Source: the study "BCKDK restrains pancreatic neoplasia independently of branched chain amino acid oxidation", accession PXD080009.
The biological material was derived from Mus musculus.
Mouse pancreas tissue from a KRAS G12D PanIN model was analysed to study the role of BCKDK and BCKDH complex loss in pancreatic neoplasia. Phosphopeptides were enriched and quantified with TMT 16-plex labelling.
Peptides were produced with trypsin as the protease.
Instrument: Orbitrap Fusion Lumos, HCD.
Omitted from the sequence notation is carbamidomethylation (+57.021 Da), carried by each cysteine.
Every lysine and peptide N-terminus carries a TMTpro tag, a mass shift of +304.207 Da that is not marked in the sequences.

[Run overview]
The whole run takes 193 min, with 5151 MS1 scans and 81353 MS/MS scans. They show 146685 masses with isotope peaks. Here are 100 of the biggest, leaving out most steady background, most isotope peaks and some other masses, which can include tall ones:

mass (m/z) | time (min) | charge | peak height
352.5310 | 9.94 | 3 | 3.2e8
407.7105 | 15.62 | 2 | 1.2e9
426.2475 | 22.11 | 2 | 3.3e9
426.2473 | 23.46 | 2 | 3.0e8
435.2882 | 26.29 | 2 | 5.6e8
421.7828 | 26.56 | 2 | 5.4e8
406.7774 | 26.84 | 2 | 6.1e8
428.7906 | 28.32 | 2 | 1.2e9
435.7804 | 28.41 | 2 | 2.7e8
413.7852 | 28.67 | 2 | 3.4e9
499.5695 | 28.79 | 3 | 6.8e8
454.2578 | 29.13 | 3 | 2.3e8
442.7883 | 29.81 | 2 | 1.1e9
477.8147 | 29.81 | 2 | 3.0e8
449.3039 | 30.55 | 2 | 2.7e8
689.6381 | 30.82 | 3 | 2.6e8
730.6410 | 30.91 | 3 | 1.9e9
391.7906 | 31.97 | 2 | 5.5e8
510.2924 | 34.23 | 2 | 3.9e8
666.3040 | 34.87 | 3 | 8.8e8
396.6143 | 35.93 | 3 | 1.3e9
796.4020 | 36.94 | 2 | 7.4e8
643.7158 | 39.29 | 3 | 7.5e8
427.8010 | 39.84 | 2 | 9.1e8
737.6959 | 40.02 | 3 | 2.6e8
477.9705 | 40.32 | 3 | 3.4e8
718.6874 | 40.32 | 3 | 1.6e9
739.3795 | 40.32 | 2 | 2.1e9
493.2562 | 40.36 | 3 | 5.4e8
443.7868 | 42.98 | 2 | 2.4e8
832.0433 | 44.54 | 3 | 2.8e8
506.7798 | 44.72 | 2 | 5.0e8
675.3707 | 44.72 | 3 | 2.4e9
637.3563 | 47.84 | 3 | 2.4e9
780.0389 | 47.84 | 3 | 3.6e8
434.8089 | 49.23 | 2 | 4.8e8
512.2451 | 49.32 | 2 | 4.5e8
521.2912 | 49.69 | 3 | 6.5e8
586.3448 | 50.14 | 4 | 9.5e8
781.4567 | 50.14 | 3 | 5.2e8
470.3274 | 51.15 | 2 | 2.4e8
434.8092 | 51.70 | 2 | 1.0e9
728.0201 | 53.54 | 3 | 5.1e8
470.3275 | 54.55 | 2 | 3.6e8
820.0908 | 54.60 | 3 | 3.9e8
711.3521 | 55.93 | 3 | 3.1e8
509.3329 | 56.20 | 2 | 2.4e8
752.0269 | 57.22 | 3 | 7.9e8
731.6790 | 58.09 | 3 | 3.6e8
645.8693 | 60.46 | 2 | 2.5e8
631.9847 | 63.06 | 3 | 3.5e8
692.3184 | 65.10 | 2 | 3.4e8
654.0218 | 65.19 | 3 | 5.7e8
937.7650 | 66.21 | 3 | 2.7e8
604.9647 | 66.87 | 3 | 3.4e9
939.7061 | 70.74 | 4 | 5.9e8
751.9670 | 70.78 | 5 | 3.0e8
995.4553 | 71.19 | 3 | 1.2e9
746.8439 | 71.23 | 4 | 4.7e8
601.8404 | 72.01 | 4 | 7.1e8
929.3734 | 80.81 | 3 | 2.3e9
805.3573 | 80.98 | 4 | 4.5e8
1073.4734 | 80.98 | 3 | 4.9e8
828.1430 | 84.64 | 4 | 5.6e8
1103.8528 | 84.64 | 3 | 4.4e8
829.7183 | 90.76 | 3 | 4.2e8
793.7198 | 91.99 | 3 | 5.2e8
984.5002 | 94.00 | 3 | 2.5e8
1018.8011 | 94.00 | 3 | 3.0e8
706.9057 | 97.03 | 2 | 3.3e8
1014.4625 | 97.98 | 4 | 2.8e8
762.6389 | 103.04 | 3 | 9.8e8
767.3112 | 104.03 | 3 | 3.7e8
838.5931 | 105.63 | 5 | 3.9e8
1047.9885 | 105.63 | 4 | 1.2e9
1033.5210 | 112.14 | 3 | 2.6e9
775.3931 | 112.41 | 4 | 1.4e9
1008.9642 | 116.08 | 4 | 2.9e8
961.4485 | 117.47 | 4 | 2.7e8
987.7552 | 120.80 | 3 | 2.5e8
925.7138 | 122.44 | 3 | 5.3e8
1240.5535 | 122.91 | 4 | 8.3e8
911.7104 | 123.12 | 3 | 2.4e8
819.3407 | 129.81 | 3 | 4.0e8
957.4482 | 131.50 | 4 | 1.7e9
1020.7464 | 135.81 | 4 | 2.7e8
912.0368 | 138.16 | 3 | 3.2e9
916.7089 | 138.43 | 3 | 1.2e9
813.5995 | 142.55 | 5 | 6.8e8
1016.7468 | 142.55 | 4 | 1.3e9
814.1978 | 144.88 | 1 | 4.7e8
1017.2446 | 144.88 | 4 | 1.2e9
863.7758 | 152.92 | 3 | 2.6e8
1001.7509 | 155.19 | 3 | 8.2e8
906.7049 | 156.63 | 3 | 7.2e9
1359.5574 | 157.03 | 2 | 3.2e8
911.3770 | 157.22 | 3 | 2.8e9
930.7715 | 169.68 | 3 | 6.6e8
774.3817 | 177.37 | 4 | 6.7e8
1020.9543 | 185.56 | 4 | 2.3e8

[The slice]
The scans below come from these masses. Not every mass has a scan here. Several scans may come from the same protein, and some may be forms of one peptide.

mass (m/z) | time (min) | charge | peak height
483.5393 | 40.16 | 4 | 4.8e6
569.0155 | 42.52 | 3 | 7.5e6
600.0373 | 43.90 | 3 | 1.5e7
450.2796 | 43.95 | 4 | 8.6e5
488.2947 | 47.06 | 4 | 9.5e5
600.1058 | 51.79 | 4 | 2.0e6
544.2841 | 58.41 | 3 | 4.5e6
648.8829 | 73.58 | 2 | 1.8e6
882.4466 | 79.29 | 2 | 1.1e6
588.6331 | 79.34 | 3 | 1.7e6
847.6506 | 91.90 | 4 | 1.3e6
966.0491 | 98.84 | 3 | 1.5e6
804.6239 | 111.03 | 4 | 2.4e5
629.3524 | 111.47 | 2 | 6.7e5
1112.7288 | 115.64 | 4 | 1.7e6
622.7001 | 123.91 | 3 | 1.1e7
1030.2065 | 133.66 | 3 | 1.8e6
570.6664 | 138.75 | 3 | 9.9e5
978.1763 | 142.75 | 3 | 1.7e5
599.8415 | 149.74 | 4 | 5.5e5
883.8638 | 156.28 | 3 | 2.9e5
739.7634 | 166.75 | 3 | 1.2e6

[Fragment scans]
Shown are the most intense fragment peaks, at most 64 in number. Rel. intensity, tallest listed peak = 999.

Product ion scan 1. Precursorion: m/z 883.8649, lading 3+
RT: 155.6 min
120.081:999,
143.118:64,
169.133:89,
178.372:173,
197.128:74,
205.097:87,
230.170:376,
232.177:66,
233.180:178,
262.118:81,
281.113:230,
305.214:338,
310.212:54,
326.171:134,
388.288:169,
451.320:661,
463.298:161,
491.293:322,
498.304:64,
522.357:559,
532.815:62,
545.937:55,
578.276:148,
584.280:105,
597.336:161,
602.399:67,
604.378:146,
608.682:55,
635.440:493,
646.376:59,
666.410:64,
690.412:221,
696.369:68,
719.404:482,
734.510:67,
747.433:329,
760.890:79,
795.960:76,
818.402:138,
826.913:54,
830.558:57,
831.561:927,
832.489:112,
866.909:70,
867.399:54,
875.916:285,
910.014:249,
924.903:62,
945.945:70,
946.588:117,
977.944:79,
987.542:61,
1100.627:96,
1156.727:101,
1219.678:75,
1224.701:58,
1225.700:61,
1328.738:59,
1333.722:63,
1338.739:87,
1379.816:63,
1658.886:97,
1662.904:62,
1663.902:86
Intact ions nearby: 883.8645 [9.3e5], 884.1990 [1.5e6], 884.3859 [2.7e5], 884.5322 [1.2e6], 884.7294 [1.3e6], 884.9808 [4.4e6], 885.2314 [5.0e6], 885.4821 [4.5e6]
Match: WLDLKDNPLDPVLAK, 0.99
Peak assignments: {"451.32": "y1+ +K", "522.36": "y2+ +A", "635.44": "y3+ +L", "734.51": "y4+ +V", "831.56": "y5+ +P", "946.59": "y6+ +D", "1156.73": "y8+ +PL", "491.29": "b1+ +W", "604.38": "b2+ +L", "719.40": "b3+ +D", "832.49": "b4+ +L", "1379.82": "b6+ +KD", "690.41": "b6++", "747.43": "b7++ +N", "795.96": "b8++ +P", "910.01": "b10++ +LD", "463.30": "a1+", "169.13": "PV-CO internal", "197.13": "PV internal", "310.21": "PVL internal", "326.17": "PLD internal", "305.21": "whole tag"}

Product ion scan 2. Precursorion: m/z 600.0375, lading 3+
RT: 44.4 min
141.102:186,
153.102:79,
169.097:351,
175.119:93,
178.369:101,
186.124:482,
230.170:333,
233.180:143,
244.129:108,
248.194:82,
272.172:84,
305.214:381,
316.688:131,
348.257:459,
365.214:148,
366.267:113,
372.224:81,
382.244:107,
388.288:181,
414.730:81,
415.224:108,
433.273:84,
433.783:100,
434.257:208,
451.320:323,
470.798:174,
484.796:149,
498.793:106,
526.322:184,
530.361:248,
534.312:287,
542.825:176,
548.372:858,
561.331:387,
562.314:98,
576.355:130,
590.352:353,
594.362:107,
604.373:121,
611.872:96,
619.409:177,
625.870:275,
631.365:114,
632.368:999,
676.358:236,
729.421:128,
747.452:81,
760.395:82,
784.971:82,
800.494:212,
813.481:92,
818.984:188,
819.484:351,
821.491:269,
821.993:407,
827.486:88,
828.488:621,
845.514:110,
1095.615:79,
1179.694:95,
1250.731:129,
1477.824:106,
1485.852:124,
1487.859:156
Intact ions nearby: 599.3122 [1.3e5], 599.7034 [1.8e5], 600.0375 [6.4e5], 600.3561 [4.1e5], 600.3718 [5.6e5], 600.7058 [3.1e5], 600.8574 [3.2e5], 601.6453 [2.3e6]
Match: KEANQAPK, 0.98
Peak assignments: {"451.32": "y1+ +K", "548.37": "y2+ +P", "619.41": "y3+ +A", "433.78": "b2++ +KE", "526.32": "b4++ +AN", "1179.69": "b5+ +Q", "590.35": "b5++", "1250.73": "b6+ +A", "625.87": "b6++", "530.36": "y2-H2O+", "594.36": "precursor-NH3+++", "305.21": "whole tag"}

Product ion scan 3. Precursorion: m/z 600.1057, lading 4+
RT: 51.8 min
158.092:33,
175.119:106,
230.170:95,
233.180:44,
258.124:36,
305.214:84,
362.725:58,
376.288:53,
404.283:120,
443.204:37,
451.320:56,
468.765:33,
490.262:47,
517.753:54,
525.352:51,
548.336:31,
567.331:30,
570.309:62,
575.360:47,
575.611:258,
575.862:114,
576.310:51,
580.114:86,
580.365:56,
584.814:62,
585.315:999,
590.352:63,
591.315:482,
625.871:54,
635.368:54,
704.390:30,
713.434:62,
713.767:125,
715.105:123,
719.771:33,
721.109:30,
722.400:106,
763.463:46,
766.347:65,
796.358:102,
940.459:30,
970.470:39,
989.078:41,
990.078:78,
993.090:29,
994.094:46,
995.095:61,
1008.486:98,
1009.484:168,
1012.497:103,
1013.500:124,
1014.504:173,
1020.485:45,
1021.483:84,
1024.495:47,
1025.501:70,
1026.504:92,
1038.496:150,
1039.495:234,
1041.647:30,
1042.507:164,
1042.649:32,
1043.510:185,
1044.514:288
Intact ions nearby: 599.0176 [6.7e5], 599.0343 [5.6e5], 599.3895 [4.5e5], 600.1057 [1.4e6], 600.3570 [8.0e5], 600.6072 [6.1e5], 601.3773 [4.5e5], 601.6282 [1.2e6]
Against scan 2, the neutral mass is about 599.30 Da heavier. The peaks in common include scan 2's b5++, b6++ and y1+.
Match: KEANQAPKS(ph)K, 0.90
Peak assignments: {"451.32": "y1+ +K", "590.35": "b5++", "625.87": "b6++ +A", "525.35": "y4-H3PO4++", "722.40": "y7-NH3++", "575.61": "precursor-H3PO4++++", "305.21": "whole tag", "575.86": "precursor-H3PO4++++ M+1"}

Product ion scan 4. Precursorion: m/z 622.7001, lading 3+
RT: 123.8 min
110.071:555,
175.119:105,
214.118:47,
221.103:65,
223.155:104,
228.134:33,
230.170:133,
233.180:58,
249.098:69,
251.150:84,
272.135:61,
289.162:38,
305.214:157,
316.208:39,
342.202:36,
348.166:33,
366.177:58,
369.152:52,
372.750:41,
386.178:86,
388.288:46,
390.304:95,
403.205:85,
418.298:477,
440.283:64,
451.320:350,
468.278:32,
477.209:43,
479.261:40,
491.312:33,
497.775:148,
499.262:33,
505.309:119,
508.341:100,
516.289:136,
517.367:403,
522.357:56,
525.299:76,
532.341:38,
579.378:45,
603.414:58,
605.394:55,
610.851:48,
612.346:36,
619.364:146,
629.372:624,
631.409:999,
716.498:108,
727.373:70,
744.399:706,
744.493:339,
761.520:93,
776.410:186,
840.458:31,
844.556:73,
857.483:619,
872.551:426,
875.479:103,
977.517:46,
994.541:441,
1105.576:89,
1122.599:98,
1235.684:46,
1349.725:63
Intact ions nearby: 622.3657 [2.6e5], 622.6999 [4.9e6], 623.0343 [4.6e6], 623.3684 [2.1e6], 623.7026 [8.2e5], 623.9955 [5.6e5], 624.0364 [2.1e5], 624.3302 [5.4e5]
Match: LVNLQHLDLLNNR, 0.99
Peak assignments: {"175.12": "y1+ +R", "289.16": "y2+ +N", "403.21": "y3+ +N", "516.29": "y4+ +L", "629.37": "y5+ +L", "744.40": "y6+ +D", "857.48": "y7+ +L", "994.54": "y8+ +H", "497.78": "y8++", "1122.60": "y9+ +Q", "1235.68": "y10+ +L", "1349.73": "y11+ +N", "418.30": "b1+ +L", "517.37": "b2+ +V", "631.41": "b3+ +N", "744.49": "b4+ +L", "872.55": "b5+ +Q", "505.31": "b6++ +H", "619.36": "b8++ +LD", "272.14": "y2-NH3+", "386.18": "y3-NH3+", "499.26": "y4-NH3+", "612.35": "y5-NH3+", "727.37": "y6-NH3+", "840.46": "y7-NH3+", "977.52": "y8-NH3+", "1105.58": "y9-NH3+", "610.85": "b8-NH3++", "390.30": "a1+", "603.41": "a3+", "716.50": "a4+", "844.56": "a5+", "214.12": "VN internal", "223.16": "HL-CO internal", "228.13": "NL internal", "251.15": "HL internal", "342.20": "LDL internal", "366.18": "HLD internal", "479.26": "HLDL internal", "110.07": "imm. H", "305.21": "whole tag"}

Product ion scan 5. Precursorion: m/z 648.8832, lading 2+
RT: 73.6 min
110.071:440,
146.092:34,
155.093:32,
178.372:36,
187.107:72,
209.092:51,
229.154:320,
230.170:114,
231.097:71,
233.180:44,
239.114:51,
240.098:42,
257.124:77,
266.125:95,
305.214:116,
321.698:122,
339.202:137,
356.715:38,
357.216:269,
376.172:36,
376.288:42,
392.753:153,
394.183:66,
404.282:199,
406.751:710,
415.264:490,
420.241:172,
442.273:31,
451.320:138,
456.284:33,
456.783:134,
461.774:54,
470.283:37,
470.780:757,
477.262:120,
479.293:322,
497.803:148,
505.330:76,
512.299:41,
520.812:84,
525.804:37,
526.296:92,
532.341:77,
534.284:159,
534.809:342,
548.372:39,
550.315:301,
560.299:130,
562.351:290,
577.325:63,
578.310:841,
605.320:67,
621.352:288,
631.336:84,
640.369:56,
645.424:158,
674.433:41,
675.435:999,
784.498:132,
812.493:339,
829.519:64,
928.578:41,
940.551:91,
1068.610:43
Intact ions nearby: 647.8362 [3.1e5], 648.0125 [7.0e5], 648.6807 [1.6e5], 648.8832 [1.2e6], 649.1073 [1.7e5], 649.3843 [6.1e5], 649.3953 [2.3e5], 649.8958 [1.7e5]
Match: VTGLHQQPL, 0.99
Peak assignments: {"229.15": "y2+ +PL", "357.22": "y3+ +Q", "404.28": "b1+ +V", "505.33": "b2+ +T", "562.35": "b3+ +G", "675.44": "b4+ +L", "812.49": "b5+ +H", "406.75": "b5++", "940.55": "b6+ +Q", "470.78": "b6++", "1068.61": "b7+ +Q", "534.81": "b7++", "339.20": "y3-H2O+", "461.77": "b6-H2O++", "525.80": "b7-H2O++", "526.30": "b7-NH3++", "376.29": "a1+", "784.50": "a5+", "640.37": "precursor-NH3++", "257.12": "QQ internal", "266.13": "HQ internal", "394.18": "HQQ internal", "110.07": "imm. H", "305.21": "whole tag"}

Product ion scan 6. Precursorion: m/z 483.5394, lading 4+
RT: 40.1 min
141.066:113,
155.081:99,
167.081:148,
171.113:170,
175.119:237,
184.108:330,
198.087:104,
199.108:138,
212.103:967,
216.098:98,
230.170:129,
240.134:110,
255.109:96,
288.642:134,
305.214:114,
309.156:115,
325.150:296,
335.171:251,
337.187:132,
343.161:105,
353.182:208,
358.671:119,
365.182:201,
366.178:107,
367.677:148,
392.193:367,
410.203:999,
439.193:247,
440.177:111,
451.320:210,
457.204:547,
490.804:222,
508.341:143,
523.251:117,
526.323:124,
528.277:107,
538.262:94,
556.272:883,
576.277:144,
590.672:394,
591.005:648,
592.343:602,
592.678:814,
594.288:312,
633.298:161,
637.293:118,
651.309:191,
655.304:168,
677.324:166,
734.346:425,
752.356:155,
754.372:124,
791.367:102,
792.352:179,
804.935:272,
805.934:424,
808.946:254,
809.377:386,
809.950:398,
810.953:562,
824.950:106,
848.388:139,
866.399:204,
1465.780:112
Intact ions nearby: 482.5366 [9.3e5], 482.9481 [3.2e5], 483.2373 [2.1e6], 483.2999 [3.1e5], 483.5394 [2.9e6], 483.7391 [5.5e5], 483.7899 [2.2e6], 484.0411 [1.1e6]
Match: unidentified

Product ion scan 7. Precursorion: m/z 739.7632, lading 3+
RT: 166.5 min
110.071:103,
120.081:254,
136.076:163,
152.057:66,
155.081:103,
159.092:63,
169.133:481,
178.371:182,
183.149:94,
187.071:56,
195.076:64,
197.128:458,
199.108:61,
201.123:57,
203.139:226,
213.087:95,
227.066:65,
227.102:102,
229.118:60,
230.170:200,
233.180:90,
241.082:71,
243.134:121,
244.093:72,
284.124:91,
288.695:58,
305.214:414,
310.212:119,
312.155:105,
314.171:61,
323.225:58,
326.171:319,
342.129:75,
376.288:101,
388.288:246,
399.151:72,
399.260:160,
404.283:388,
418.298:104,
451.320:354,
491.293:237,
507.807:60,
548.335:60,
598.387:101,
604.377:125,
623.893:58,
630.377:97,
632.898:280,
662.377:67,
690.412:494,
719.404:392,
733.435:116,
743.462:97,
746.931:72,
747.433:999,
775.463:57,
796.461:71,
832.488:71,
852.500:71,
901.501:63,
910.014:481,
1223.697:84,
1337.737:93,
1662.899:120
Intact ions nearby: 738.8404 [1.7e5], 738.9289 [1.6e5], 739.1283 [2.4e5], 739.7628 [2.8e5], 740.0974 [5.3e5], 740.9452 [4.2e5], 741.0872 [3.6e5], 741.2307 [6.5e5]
Against scan 1, the neutral mass is about 432.31 Da lighter. Shared peaks include scan 1's b1+, b2+, b3+, b4+, b6++, b7++ and b10++. Shifted by that mass: that scan's y3+ to 203.14 (y2+ here), y5+ to 399.26 (y4+ here).
Match: WLDLKDNPLDPVLA, 0.99
Peak assignments: {"203.14": "y2+ +LA", "399.26": "y4+ +PV", "491.29": "b1+ +W", "604.38": "b2+ +L", "719.40": "b3+ +D", "832.49": "b4+ +L", "632.90": "b5++ +K", "690.41": "b6++ +D", "747.43": "b7++ +N", "852.50": "b9++ +PL", "910.01": "b10++ +D", "623.89": "b5-H2O++", "901.50": "b10-NH3++", "310.21": "PVL internal", "312.16": "DPV internal", "326.17": "PLD internal", "662.38": "KDN internal", "775.46": "LKDN internal", "159.09": "imm. W", "305.21": "whole tag"}

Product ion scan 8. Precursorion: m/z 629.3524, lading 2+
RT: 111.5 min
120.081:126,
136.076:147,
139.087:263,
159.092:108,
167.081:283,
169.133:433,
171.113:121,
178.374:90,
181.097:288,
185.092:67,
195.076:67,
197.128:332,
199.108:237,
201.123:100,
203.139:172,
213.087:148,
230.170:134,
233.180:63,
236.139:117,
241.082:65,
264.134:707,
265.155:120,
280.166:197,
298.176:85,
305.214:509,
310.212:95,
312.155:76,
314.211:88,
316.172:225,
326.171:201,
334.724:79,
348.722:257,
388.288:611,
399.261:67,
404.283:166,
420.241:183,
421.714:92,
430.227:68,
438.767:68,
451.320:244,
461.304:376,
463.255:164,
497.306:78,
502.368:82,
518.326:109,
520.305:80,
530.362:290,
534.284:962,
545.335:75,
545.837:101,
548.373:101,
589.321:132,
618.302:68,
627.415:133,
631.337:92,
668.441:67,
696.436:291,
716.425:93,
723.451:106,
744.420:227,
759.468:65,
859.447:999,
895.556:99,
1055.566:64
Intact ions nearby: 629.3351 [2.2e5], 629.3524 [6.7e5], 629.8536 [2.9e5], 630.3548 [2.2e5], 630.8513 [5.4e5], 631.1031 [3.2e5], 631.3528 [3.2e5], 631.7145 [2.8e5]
Match: DNPLDPVLA, 0.99
Peak assignments: {"203.14": "y2+ +LA", "399.26": "y4+ +PV", "420.24": "b1+ +D", "534.28": "b2+ +N", "631.34": "b3+ +P", "744.42": "b4+ +L", "859.45": "b5+ +D", "1055.57": "b7+ +PV", "716.43": "a4+", "310.21": "PVL internal", "312.16": "DPV internal", "326.17": "PLD internal", "305.21": "whole tag"}

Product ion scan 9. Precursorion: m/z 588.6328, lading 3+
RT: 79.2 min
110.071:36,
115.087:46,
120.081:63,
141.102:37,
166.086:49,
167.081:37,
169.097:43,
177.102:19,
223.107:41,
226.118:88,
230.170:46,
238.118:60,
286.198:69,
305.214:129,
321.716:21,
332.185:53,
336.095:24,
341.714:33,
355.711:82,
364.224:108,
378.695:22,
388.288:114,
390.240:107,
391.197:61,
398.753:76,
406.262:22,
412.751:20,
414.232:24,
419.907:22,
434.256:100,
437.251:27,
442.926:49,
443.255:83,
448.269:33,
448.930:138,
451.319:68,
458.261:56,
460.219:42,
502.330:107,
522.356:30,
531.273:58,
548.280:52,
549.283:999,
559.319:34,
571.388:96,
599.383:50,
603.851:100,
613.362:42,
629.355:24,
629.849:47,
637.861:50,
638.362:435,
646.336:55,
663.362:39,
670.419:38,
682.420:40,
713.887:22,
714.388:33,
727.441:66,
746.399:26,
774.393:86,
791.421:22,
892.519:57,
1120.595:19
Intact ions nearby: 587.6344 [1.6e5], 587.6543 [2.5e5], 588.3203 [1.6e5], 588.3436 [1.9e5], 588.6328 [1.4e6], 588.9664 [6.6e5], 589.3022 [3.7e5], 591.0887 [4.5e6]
Match: EDPQKS(ph)PAGF, 0.99
Peak assignments: {"166.09": "y1+ +F", "223.11": "y2+ +G", "391.20": "y4+ +PA", "434.26": "b1+ +E", "549.28": "b2+ +D", "646.34": "b3+ +P", "774.39": "b4+ +Q", "603.85": "b5++ +K", "460.22": "y5-H3PO4+", "892.52": "y6-H3PO4+", "559.32": "y8-H3PO4++", "531.27": "b2-H2O+", "638.36": "b6-H3PO4++", "406.26": "a1+", "746.40": "a4+", "141.10": "PA-CO internal", "169.10": "PA internal", "226.12": "PQ internal", "336.10": "S(ph)PA internal", "120.08": "imm. F", "305.21": "whole tag"}

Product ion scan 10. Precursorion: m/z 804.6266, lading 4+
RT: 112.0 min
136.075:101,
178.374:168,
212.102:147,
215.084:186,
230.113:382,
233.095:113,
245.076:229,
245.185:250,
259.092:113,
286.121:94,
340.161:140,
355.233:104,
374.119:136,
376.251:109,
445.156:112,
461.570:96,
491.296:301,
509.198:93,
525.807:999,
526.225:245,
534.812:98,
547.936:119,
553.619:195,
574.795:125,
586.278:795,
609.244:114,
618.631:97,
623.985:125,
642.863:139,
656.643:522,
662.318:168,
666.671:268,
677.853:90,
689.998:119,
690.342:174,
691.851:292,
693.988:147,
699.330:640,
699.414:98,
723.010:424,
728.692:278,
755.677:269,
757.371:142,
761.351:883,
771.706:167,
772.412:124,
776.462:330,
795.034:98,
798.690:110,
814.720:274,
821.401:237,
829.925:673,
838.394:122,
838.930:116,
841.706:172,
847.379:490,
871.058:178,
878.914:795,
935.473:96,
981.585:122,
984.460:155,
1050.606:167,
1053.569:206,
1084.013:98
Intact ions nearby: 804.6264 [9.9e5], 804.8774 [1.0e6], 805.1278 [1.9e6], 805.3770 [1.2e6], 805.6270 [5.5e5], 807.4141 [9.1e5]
Match: EKDS(ph)PHMQDPNQADEEAMTQII, 0.99
Peak assignments: {"245.19": "y2+ +II", "981.59": "b3+ +EKD", "491.30": "b3++", "574.80": "b4++ +S(ph)", "691.85": "b6++ +PH", "461.57": "b6+++", "757.37": "b7++ +M", "821.40": "b8++ +Q", "547.94": "b8+++", "878.91": "b9++ +D", "586.28": "b9+++", "618.63": "b10+++ +P", "984.46": "b11++ +N", "656.64": "b11+++", "699.33": "b12+++ +Q", "1084.01": "b13++ +A", "723.01": "b13+++", "761.35": "b14+++ +D", "847.38": "b16+++ +EE", "871.06": "b17+++ +A", "355.23": "y3-H2O+", "1050.61": "b4-H3PO4+", "525.81": "b4-H3PO4++", "642.86": "b6-H3PO4++", "772.41": "b8-H3PO4++", "829.93": "b9-H3PO4++", "935.47": "b11-H3PO4++", "212.10": "PN internal", "215.08": "MT-H2O internal", "230.11": "TQ internal", "233.10": "MT internal", "245.08": "DE internal", "259.09": "EE internal", "340.16": "PNQ internal", "374.12": "DEE internal", "445.16": "ADEE internal", "526.23": "PNQAD internal", "609.24": "PHMQD internal"}

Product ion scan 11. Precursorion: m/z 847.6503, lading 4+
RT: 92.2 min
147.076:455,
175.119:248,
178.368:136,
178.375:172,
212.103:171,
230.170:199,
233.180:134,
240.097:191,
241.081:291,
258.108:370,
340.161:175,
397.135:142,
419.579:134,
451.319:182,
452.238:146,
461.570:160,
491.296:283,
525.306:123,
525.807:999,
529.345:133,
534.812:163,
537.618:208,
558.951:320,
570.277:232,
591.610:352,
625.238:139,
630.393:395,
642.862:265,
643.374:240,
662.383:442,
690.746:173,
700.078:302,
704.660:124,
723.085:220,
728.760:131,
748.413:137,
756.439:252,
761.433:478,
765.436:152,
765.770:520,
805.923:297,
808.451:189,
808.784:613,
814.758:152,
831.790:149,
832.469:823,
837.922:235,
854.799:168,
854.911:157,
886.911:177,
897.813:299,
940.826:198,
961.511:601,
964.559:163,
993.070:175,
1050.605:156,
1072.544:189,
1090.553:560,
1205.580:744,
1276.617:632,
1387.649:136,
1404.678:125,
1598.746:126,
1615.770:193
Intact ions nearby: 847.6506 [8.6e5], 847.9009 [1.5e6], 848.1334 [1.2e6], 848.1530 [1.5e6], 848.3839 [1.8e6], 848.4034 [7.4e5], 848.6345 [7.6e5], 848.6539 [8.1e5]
Match: EKDS(ph)PHM(ox)QDPNQADEEAMTQIIR, 0.99
Peak assignments: {"175.12": "y1+ +R", "529.35": "y4+ +QII", "630.39": "y5+ +T", "761.43": "y6+ +M", "832.47": "y7+ +A", "961.51": "y8+ +E", "1090.55": "y9+ +E", "1205.58": "y10+ +D", "1276.62": "y11+ +A", "1404.68": "y12+ +Q", "1615.77": "y14+ +PN", "491.30": "b3++ +EKD", "461.57": "b6+++ +S(ph)PH", "886.91": "b9++ +M(ox)QD", "591.61": "b9+++", "704.66": "b12+++ +PNQ", "1072.54": "y9-H2O+", "1387.65": "y12-NH3+", "1598.75": "y14-NH3+", "964.56": "b3-NH3+", "1050.61": "b4-H3PO4+", "525.81": "b4-H3PO4++", "642.86": "b6-H3PO4++", "837.92": "b9-H3PO4++", "212.10": "PN internal", "340.16": "PNQ internal", "625.24": "PHM(ox)QD internal"}

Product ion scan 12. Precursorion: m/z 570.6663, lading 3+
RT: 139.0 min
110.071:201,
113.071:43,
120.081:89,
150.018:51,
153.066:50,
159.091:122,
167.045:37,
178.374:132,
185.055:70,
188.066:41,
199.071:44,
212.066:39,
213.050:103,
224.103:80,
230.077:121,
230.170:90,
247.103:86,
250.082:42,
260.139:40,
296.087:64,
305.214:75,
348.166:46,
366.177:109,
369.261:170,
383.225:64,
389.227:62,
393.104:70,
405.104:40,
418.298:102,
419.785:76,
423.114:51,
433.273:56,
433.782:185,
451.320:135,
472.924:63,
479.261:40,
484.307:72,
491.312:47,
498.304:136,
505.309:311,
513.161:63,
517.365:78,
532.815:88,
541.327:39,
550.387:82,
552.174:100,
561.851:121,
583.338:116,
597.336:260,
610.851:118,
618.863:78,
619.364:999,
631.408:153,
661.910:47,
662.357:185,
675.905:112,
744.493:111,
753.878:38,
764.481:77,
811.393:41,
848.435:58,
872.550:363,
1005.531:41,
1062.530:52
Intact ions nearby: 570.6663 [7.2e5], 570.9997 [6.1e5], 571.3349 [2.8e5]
Compared with scan 4, the neutral mass is about 156.10 Da lighter. The peaks in common include scan 4's b1+, b2+, b3+, b4+, b5+, b6++ and b8++. Moved by the same mass: scan 4's y3+ to 247.10 (y2+ here).
Match: LVNLQHLDLLNN, 0.99
Peak assignments: {"247.10": "y2+ +NN", "418.30": "b1+ +L", "517.37": "b2+ +V", "631.41": "b3+ +N", "744.49": "b4+ +L", "872.55": "b5+ +Q", "505.31": "b6++ +H", "561.85": "b7++ +L", "619.36": "b8++ +D", "675.91": "b9++ +L", "230.08": "y2-NH3+", "610.85": "b8-NH3++", "366.18": "HLD internal", "479.26": "HLDL internal", "110.07": "imm. H", "305.21": "whole tag"}

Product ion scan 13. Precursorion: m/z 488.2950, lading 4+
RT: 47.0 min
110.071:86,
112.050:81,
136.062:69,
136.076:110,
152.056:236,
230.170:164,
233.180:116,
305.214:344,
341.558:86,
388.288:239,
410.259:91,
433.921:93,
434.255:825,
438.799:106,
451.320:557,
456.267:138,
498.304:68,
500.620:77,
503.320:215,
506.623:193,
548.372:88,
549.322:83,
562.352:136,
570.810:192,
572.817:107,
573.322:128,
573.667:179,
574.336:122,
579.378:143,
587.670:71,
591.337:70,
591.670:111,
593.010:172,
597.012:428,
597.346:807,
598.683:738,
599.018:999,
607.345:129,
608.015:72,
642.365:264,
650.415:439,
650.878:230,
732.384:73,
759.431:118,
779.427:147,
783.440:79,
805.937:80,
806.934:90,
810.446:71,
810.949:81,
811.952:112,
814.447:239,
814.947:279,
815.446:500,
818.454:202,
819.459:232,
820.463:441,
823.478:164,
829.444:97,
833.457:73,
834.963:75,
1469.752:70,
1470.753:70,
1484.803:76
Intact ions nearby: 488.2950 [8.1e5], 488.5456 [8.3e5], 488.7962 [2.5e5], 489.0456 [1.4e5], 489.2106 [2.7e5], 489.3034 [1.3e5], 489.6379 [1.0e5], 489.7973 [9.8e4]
Match: RKEYDAQK, 0.90
Peak assignments: {"451.32": "y1+ +K", "579.38": "y2+ +Q", "650.42": "y3+ +A", "341.56": "b3+++ +RKE", "650.88": "b5++ +YD", "434.26": "b5+++", "500.62": "b7+++ +AQ", "562.35": "y2-NH3+", "438.80": "b2-NH3++", "503.32": "b3-NH3++", "642.37": "b5-NH3++", "136.08": "imm. Y", "305.21": "whole tag"}

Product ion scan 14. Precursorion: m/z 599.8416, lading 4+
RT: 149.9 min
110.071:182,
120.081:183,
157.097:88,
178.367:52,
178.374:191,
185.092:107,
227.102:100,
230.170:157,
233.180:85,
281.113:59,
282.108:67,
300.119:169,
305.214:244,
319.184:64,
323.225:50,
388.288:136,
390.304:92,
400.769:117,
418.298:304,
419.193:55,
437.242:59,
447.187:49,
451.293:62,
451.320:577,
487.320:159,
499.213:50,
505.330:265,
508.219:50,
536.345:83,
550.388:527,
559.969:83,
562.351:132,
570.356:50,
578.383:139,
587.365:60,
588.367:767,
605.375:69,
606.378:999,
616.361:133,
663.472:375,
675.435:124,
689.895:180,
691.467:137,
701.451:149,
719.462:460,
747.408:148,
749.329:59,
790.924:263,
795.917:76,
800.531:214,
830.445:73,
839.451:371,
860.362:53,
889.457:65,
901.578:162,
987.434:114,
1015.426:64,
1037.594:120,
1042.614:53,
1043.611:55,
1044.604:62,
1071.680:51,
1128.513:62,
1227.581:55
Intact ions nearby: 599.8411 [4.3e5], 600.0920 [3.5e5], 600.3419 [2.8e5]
Match: LSTLPSDFCGLTHLVK, 0.99
Peak assignments: {"451.32": "y1+ +K", "550.39": "y2+ +V", "663.47": "y3+ +L", "800.53": "y4+ +H", "400.77": "y4++", "901.58": "y5+ +T", "451.29": "y5++", "1071.68": "y7+ +GL", "536.35": "y7++", "616.36": "y8++ +C", "689.90": "y9++ +F", "747.41": "y10++ +D", "790.92": "y11++ +S", "839.45": "y12++ +P", "559.97": "y12+++", "418.30": "b1+ +L", "505.33": "b2+ +S", "606.38": "b3+ +T", "719.46": "b4+ +L", "830.45": "y12-H2O++", "487.32": "b2-H2O+", "588.37": "b3-H2O+", "701.45": "b4-H2O+", "390.30": "a1+", "578.38": "a3+", "691.47": "a4+", "157.10": "PS-CO internal", "185.09": "PS internal", "282.11": "PSD-H2O internal", "300.12": "PSD internal", "447.19": "PSDF internal", "110.07": "imm. H", "120.08": "imm. F", "305.21": "whole tag"}

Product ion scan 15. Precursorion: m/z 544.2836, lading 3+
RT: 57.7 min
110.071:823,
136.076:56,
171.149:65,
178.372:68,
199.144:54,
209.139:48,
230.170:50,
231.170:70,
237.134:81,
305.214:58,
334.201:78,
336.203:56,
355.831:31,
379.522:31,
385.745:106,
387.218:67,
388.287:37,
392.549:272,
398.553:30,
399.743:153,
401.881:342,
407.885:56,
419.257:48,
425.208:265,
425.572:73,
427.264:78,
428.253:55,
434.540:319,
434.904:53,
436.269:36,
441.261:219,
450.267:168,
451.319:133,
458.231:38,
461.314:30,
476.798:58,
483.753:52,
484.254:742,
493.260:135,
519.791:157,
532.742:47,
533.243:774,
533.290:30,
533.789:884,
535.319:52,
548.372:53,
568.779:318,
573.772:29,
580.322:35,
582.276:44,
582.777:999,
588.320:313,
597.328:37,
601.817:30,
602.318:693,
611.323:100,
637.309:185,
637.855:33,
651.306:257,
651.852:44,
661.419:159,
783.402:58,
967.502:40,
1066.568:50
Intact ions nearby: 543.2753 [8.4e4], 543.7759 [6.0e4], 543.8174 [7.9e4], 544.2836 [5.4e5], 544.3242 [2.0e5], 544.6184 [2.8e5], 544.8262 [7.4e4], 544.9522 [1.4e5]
Match: not identified

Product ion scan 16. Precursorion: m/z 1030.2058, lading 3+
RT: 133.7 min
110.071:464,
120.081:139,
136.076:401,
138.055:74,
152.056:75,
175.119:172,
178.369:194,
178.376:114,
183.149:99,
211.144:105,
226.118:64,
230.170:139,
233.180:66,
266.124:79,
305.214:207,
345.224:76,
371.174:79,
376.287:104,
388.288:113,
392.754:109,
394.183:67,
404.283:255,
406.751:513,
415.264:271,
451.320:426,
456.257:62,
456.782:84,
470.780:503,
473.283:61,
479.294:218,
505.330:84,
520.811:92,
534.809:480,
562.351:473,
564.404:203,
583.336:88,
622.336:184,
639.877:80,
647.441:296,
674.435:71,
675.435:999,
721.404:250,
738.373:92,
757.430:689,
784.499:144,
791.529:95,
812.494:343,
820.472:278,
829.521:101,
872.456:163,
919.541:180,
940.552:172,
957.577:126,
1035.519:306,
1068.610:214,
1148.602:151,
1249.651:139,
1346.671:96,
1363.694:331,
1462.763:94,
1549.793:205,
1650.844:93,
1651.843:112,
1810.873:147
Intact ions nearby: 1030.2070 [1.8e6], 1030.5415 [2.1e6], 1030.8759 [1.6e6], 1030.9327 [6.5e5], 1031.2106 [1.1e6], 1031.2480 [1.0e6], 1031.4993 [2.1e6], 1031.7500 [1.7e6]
Relative to scan 5, this peptide measures about 1791.84 Da heavier. Shared peaks include that scan's b3+, b4+, b5+, b5++, b6+, b6++, b7+ and b7++.
Match: VTGLHQQPLCTSVNTIYDNAVQGLR, 0.99
Peak assignments: {"175.12": "y1+ +R", "345.22": "y3+ +GL", "473.28": "y4+ +Q", "757.43": "y7+ +NAV", "872.46": "y8+ +D", "1035.52": "y9+ +Y", "1148.60": "y10+ +I", "1249.65": "y11+ +T", "1363.69": "y12+ +N", "1462.76": "y13+ +V", "1549.79": "y14+ +S", "1650.84": "y15+ +T", "1810.87": "y16+ +C", "404.28": "b1+ +V", "505.33": "b2+ +T", "562.35": "b3+ +G", "675.44": "b4+ +L", "812.49": "b5+ +H", "406.75": "b5++", "940.55": "b6+ +Q", "470.78": "b6++", "1068.61": "b7+ +Q", "534.81": "b7++", "583.34": "b8++ +P", "639.88": "b9++ +L", "456.26": "y4-NH3+", "1346.67": "y12-NH3+", "376.29": "a1+", "647.44": "a4+", "784.50": "a5+", "183.15": "PL-CO internal", "211.14": "PL internal", "226.12": "QP internal", "266.12": "HQ internal", "371.17": "PLC internal", "394.18": "HQQ internal", "110.07": "imm. H", "136.08": "imm. Y", "305.21": "whole tag", "1651.84": "y15+ M+1"}
Likely also present: TTDVVVAGEFDQGSDEENVQVLK, charge 3, m/z 1029.87; its peaks: y1+ 451.32, y2+ 564.40, b3+ 622.34, b4+ 721.40, y4+ 791.53, b5+ 820.47, b6+ 919.54

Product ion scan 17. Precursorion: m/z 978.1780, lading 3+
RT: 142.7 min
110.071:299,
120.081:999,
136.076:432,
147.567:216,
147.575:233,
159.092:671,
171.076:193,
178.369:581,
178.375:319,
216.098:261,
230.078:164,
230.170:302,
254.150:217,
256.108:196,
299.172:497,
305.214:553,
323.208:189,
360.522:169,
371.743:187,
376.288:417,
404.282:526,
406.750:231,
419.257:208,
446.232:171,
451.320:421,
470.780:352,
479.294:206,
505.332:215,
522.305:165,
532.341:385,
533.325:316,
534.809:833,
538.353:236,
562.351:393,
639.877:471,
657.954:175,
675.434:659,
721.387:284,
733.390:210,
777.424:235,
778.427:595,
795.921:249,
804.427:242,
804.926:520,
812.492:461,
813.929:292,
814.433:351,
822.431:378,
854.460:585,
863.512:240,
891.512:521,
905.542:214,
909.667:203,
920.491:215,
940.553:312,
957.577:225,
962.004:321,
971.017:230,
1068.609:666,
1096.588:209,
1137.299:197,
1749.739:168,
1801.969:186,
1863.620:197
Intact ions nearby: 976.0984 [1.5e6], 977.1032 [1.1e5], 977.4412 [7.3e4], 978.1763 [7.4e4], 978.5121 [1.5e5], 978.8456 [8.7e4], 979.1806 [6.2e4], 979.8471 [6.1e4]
Against scan 16, the neutral mass is about 156.08 Da lighter. The peaks in common include scan 16's b4+, b5+, b5++, b6+, b6++, b7+, b7++ and b9++.
Match: VTGLHQQPLCTSVNTIYDNAVQGL, 0.90
Peak assignments: {"404.28": "b1+ +V", "505.33": "b2+ +T", "562.35": "b3+ +G", "675.43": "b4+ +L", "812.49": "b5+ +H", "406.75": "b5++", "940.55": "b6+ +Q", "470.78": "b6++", "1068.61": "b7+ +Q", "534.81": "b7++", "639.88": "b9++ +PL", "813.93": "b12++ +CTS", "920.49": "b14++ +VN", "971.02": "b15++ +T", "299.17": "y3-H2O+", "804.93": "b12-H2O++", "854.46": "b13-H2O++", "962.00": "b15-H2O++", "376.29": "a1+", "110.07": "imm. H", "136.08": "imm. Y", "305.21": "whole tag", "814.43": "b12++ M+1"}

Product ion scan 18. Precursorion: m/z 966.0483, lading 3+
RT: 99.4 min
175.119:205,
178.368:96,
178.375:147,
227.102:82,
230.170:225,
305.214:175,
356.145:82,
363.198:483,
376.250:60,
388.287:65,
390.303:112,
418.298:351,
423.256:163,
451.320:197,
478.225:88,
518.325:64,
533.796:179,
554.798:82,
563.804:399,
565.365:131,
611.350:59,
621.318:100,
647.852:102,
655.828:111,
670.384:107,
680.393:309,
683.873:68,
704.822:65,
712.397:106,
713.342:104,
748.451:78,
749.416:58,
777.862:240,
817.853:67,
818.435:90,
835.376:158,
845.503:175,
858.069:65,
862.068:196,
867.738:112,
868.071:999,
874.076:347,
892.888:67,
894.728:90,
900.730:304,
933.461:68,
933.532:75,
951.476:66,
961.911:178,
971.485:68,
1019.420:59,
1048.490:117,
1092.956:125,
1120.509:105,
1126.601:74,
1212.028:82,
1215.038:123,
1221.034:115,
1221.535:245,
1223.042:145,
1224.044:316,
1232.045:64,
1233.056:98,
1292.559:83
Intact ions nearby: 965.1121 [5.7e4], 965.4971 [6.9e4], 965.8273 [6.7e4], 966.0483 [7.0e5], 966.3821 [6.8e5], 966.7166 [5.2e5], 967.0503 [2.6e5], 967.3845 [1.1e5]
Match: LFDS(ph)S(ph)DDEDS(ph)DSKEDSTR, 0.98
Peak assignments: {"175.12": "y1+ +R", "363.20": "y3+ +ST", "478.23": "y4+ +D", "1126.60": "y7+ +SKE", "563.80": "y7++", "621.32": "y8++ +D", "704.82": "y9++ +S(ph)", "418.30": "b1+ +L", "565.37": "b2+ +F", "680.39": "b3+ +D", "554.80": "y7-H2O++", "655.83": "y9-H3PO4++", "713.34": "y10-H3PO4++", "777.86": "y11-H3PO4++", "817.85": "y11-H2O++", "835.38": "y12-H3PO4++", "892.89": "y13-H3PO4++", "749.42": "b4-H3PO4+", "390.30": "a1+", "305.21": "whole tag"}

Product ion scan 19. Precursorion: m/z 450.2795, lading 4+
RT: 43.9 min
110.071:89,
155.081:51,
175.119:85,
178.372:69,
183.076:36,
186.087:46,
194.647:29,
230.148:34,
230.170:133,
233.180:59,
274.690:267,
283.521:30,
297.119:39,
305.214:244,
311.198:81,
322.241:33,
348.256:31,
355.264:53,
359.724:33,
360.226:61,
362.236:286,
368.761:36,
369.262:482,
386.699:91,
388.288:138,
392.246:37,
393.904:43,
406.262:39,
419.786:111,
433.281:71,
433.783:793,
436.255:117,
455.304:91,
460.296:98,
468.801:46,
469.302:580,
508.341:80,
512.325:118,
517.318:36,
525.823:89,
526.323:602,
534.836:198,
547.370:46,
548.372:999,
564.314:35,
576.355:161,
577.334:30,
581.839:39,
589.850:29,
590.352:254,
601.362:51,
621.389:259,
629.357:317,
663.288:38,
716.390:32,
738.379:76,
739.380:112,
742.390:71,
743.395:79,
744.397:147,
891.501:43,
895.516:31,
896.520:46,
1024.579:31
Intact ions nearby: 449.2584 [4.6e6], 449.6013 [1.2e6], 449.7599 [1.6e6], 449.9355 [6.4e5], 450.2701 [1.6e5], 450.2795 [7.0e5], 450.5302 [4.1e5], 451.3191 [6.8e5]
The same neutral mass as scan 2, in a different charge state. Recurring here: scan 2's b2++, b4++, b5++ and y2+.
Match: KEANQAPK, 0.98
Peak assignments: {"548.37": "y2+ +PK", "274.69": "y2++", "369.26": "b1++ +K", "433.78": "b2++ +E", "469.30": "b3++ +A", "526.32": "b4++ +N", "590.35": "b5++ +Q", "460.30": "b3-H2O++", "517.32": "b4-H2O++", "581.84": "b5-NH3++", "186.09": "AN internal", "305.21": "whole tag"}

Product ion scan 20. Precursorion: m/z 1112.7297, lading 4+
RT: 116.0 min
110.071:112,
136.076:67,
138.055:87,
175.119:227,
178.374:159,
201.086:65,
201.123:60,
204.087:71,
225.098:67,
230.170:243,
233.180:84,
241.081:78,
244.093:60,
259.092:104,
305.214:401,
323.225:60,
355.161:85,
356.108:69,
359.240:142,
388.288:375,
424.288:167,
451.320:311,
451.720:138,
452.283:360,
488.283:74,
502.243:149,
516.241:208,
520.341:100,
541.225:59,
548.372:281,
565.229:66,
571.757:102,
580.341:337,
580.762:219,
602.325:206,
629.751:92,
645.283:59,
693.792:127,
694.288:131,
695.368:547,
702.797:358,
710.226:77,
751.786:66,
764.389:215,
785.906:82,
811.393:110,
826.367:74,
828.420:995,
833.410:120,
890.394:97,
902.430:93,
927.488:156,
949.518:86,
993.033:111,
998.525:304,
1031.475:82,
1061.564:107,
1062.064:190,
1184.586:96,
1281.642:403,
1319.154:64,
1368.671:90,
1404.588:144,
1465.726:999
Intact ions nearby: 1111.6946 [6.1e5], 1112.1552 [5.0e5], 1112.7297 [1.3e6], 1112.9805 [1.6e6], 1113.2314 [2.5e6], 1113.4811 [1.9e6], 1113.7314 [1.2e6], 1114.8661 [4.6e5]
Match: FQDS(ph)S(ph)S(ph)EEEDIAEEADHSKPSPGEAVPENEAIR, 0.90
Peak assignments: {"175.12": "y1+ +R", "359.24": "y3+ +AI", "488.28": "y4+ +E", "602.33": "y5+ +N", "828.42": "y7+ +PE", "927.49": "y8+ +V", "998.53": "y9+ +A", "1184.59": "y11+ +GE", "1281.64": "y12+ +P", "1368.67": "y13+ +S", "1465.73": "y14+ +P", "949.52": "y15++ +K", "993.03": "y16++ +S", "1061.56": "y17++ +H", "1319.15": "y22++", "452.28": "b1+ +F", "580.34": "b2+ +Q", "695.37": "b3+ +D", "811.39": "y7-NH3+", "764.39": "b4-H3PO4+", "424.29": "a1+", "201.09": "AE internal", "225.10": "HS internal", "241.08": "EE-H2O internal", "244.09": "QD internal", "259.09": "EE internal", "355.16": "PGEA internal", "520.34": "SK internal", "541.23": "PENEA internal", "110.07": "imm. H", "305.21": "whole tag", "1062.06": "y17++ M+1"}

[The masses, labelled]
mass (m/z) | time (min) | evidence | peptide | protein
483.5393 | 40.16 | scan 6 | unknown | -
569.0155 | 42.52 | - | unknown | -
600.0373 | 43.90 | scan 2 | KEANQAPK | Lrrc59
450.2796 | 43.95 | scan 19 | KEANQAPK | Lrrc59
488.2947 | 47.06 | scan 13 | RKEYDAQK | Lrrc59
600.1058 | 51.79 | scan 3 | KEANQAPKS(ph)K | Lrrc59
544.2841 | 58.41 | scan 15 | unknown | -
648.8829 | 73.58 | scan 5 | VTGLHQQPL | Lrrc59
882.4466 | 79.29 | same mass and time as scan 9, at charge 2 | EDPQKS(ph)PAGF | Nol8
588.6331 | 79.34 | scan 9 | EDPQKS(ph)PAGF | Nol8
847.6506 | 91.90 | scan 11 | EKDS(ph)PHM(ox)QDPNQADEEAMTQIIR | Nfya
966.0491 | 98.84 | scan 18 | LFDS(ph)S(ph)DDEDS(ph)DSKEDSTR | Nol8
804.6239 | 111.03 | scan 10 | EKDS(ph)PHMQDPNQADEEAMTQII | Nfya
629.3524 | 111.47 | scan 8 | DNPLDPVLA | Lrrc59
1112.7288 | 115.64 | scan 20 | FQDS(ph)S(ph)S(ph)EEEDIAEEADHSKPSPGEAVPENEAIR | Nol8
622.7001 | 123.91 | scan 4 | LVNLQHLDLLNNR | Lrrc59
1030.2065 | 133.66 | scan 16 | VTGLHQQPLCTSVNTIYDNAVQGLR | Lrrc59
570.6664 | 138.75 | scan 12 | LVNLQHLDLLNN | Lrrc59
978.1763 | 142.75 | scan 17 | VTGLHQQPLCTSVNTIYDNAVQGL | Lrrc59
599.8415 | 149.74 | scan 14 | LSTLPSDFCGLTHLVK | Lrrc59
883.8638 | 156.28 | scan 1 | WLDLKDNPLDPVLAK | Lrrc59
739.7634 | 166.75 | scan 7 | WLDLKDNPLDPVLA | Lrrc59

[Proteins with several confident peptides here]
- Scans 1, 2, 3, 4, 5, 7, 8, 12, 13, 14, 16, 17 and 19: 12 peptides of Leucine-rich repeat-containing protein 59 (Lrrc59, Q922Q8). These scans cover residues 51-66, 84-96, 112-126, 200-207, 219-228 and 268-292 of its 307 residues.
- Scans 9, 18 and 20: 3 peptides of Nucleolar protein 8 (Nol8, Q3UHX0). These scans cover residues 711-720, 816-833 and 1060-1092 of its 1147 residues.
- Scans 10 and 11: 2 peptides of Nuclear transcription factor Y subunit alpha (Nfya, P23708). These scans cover residues 322-344 of its 346 residues.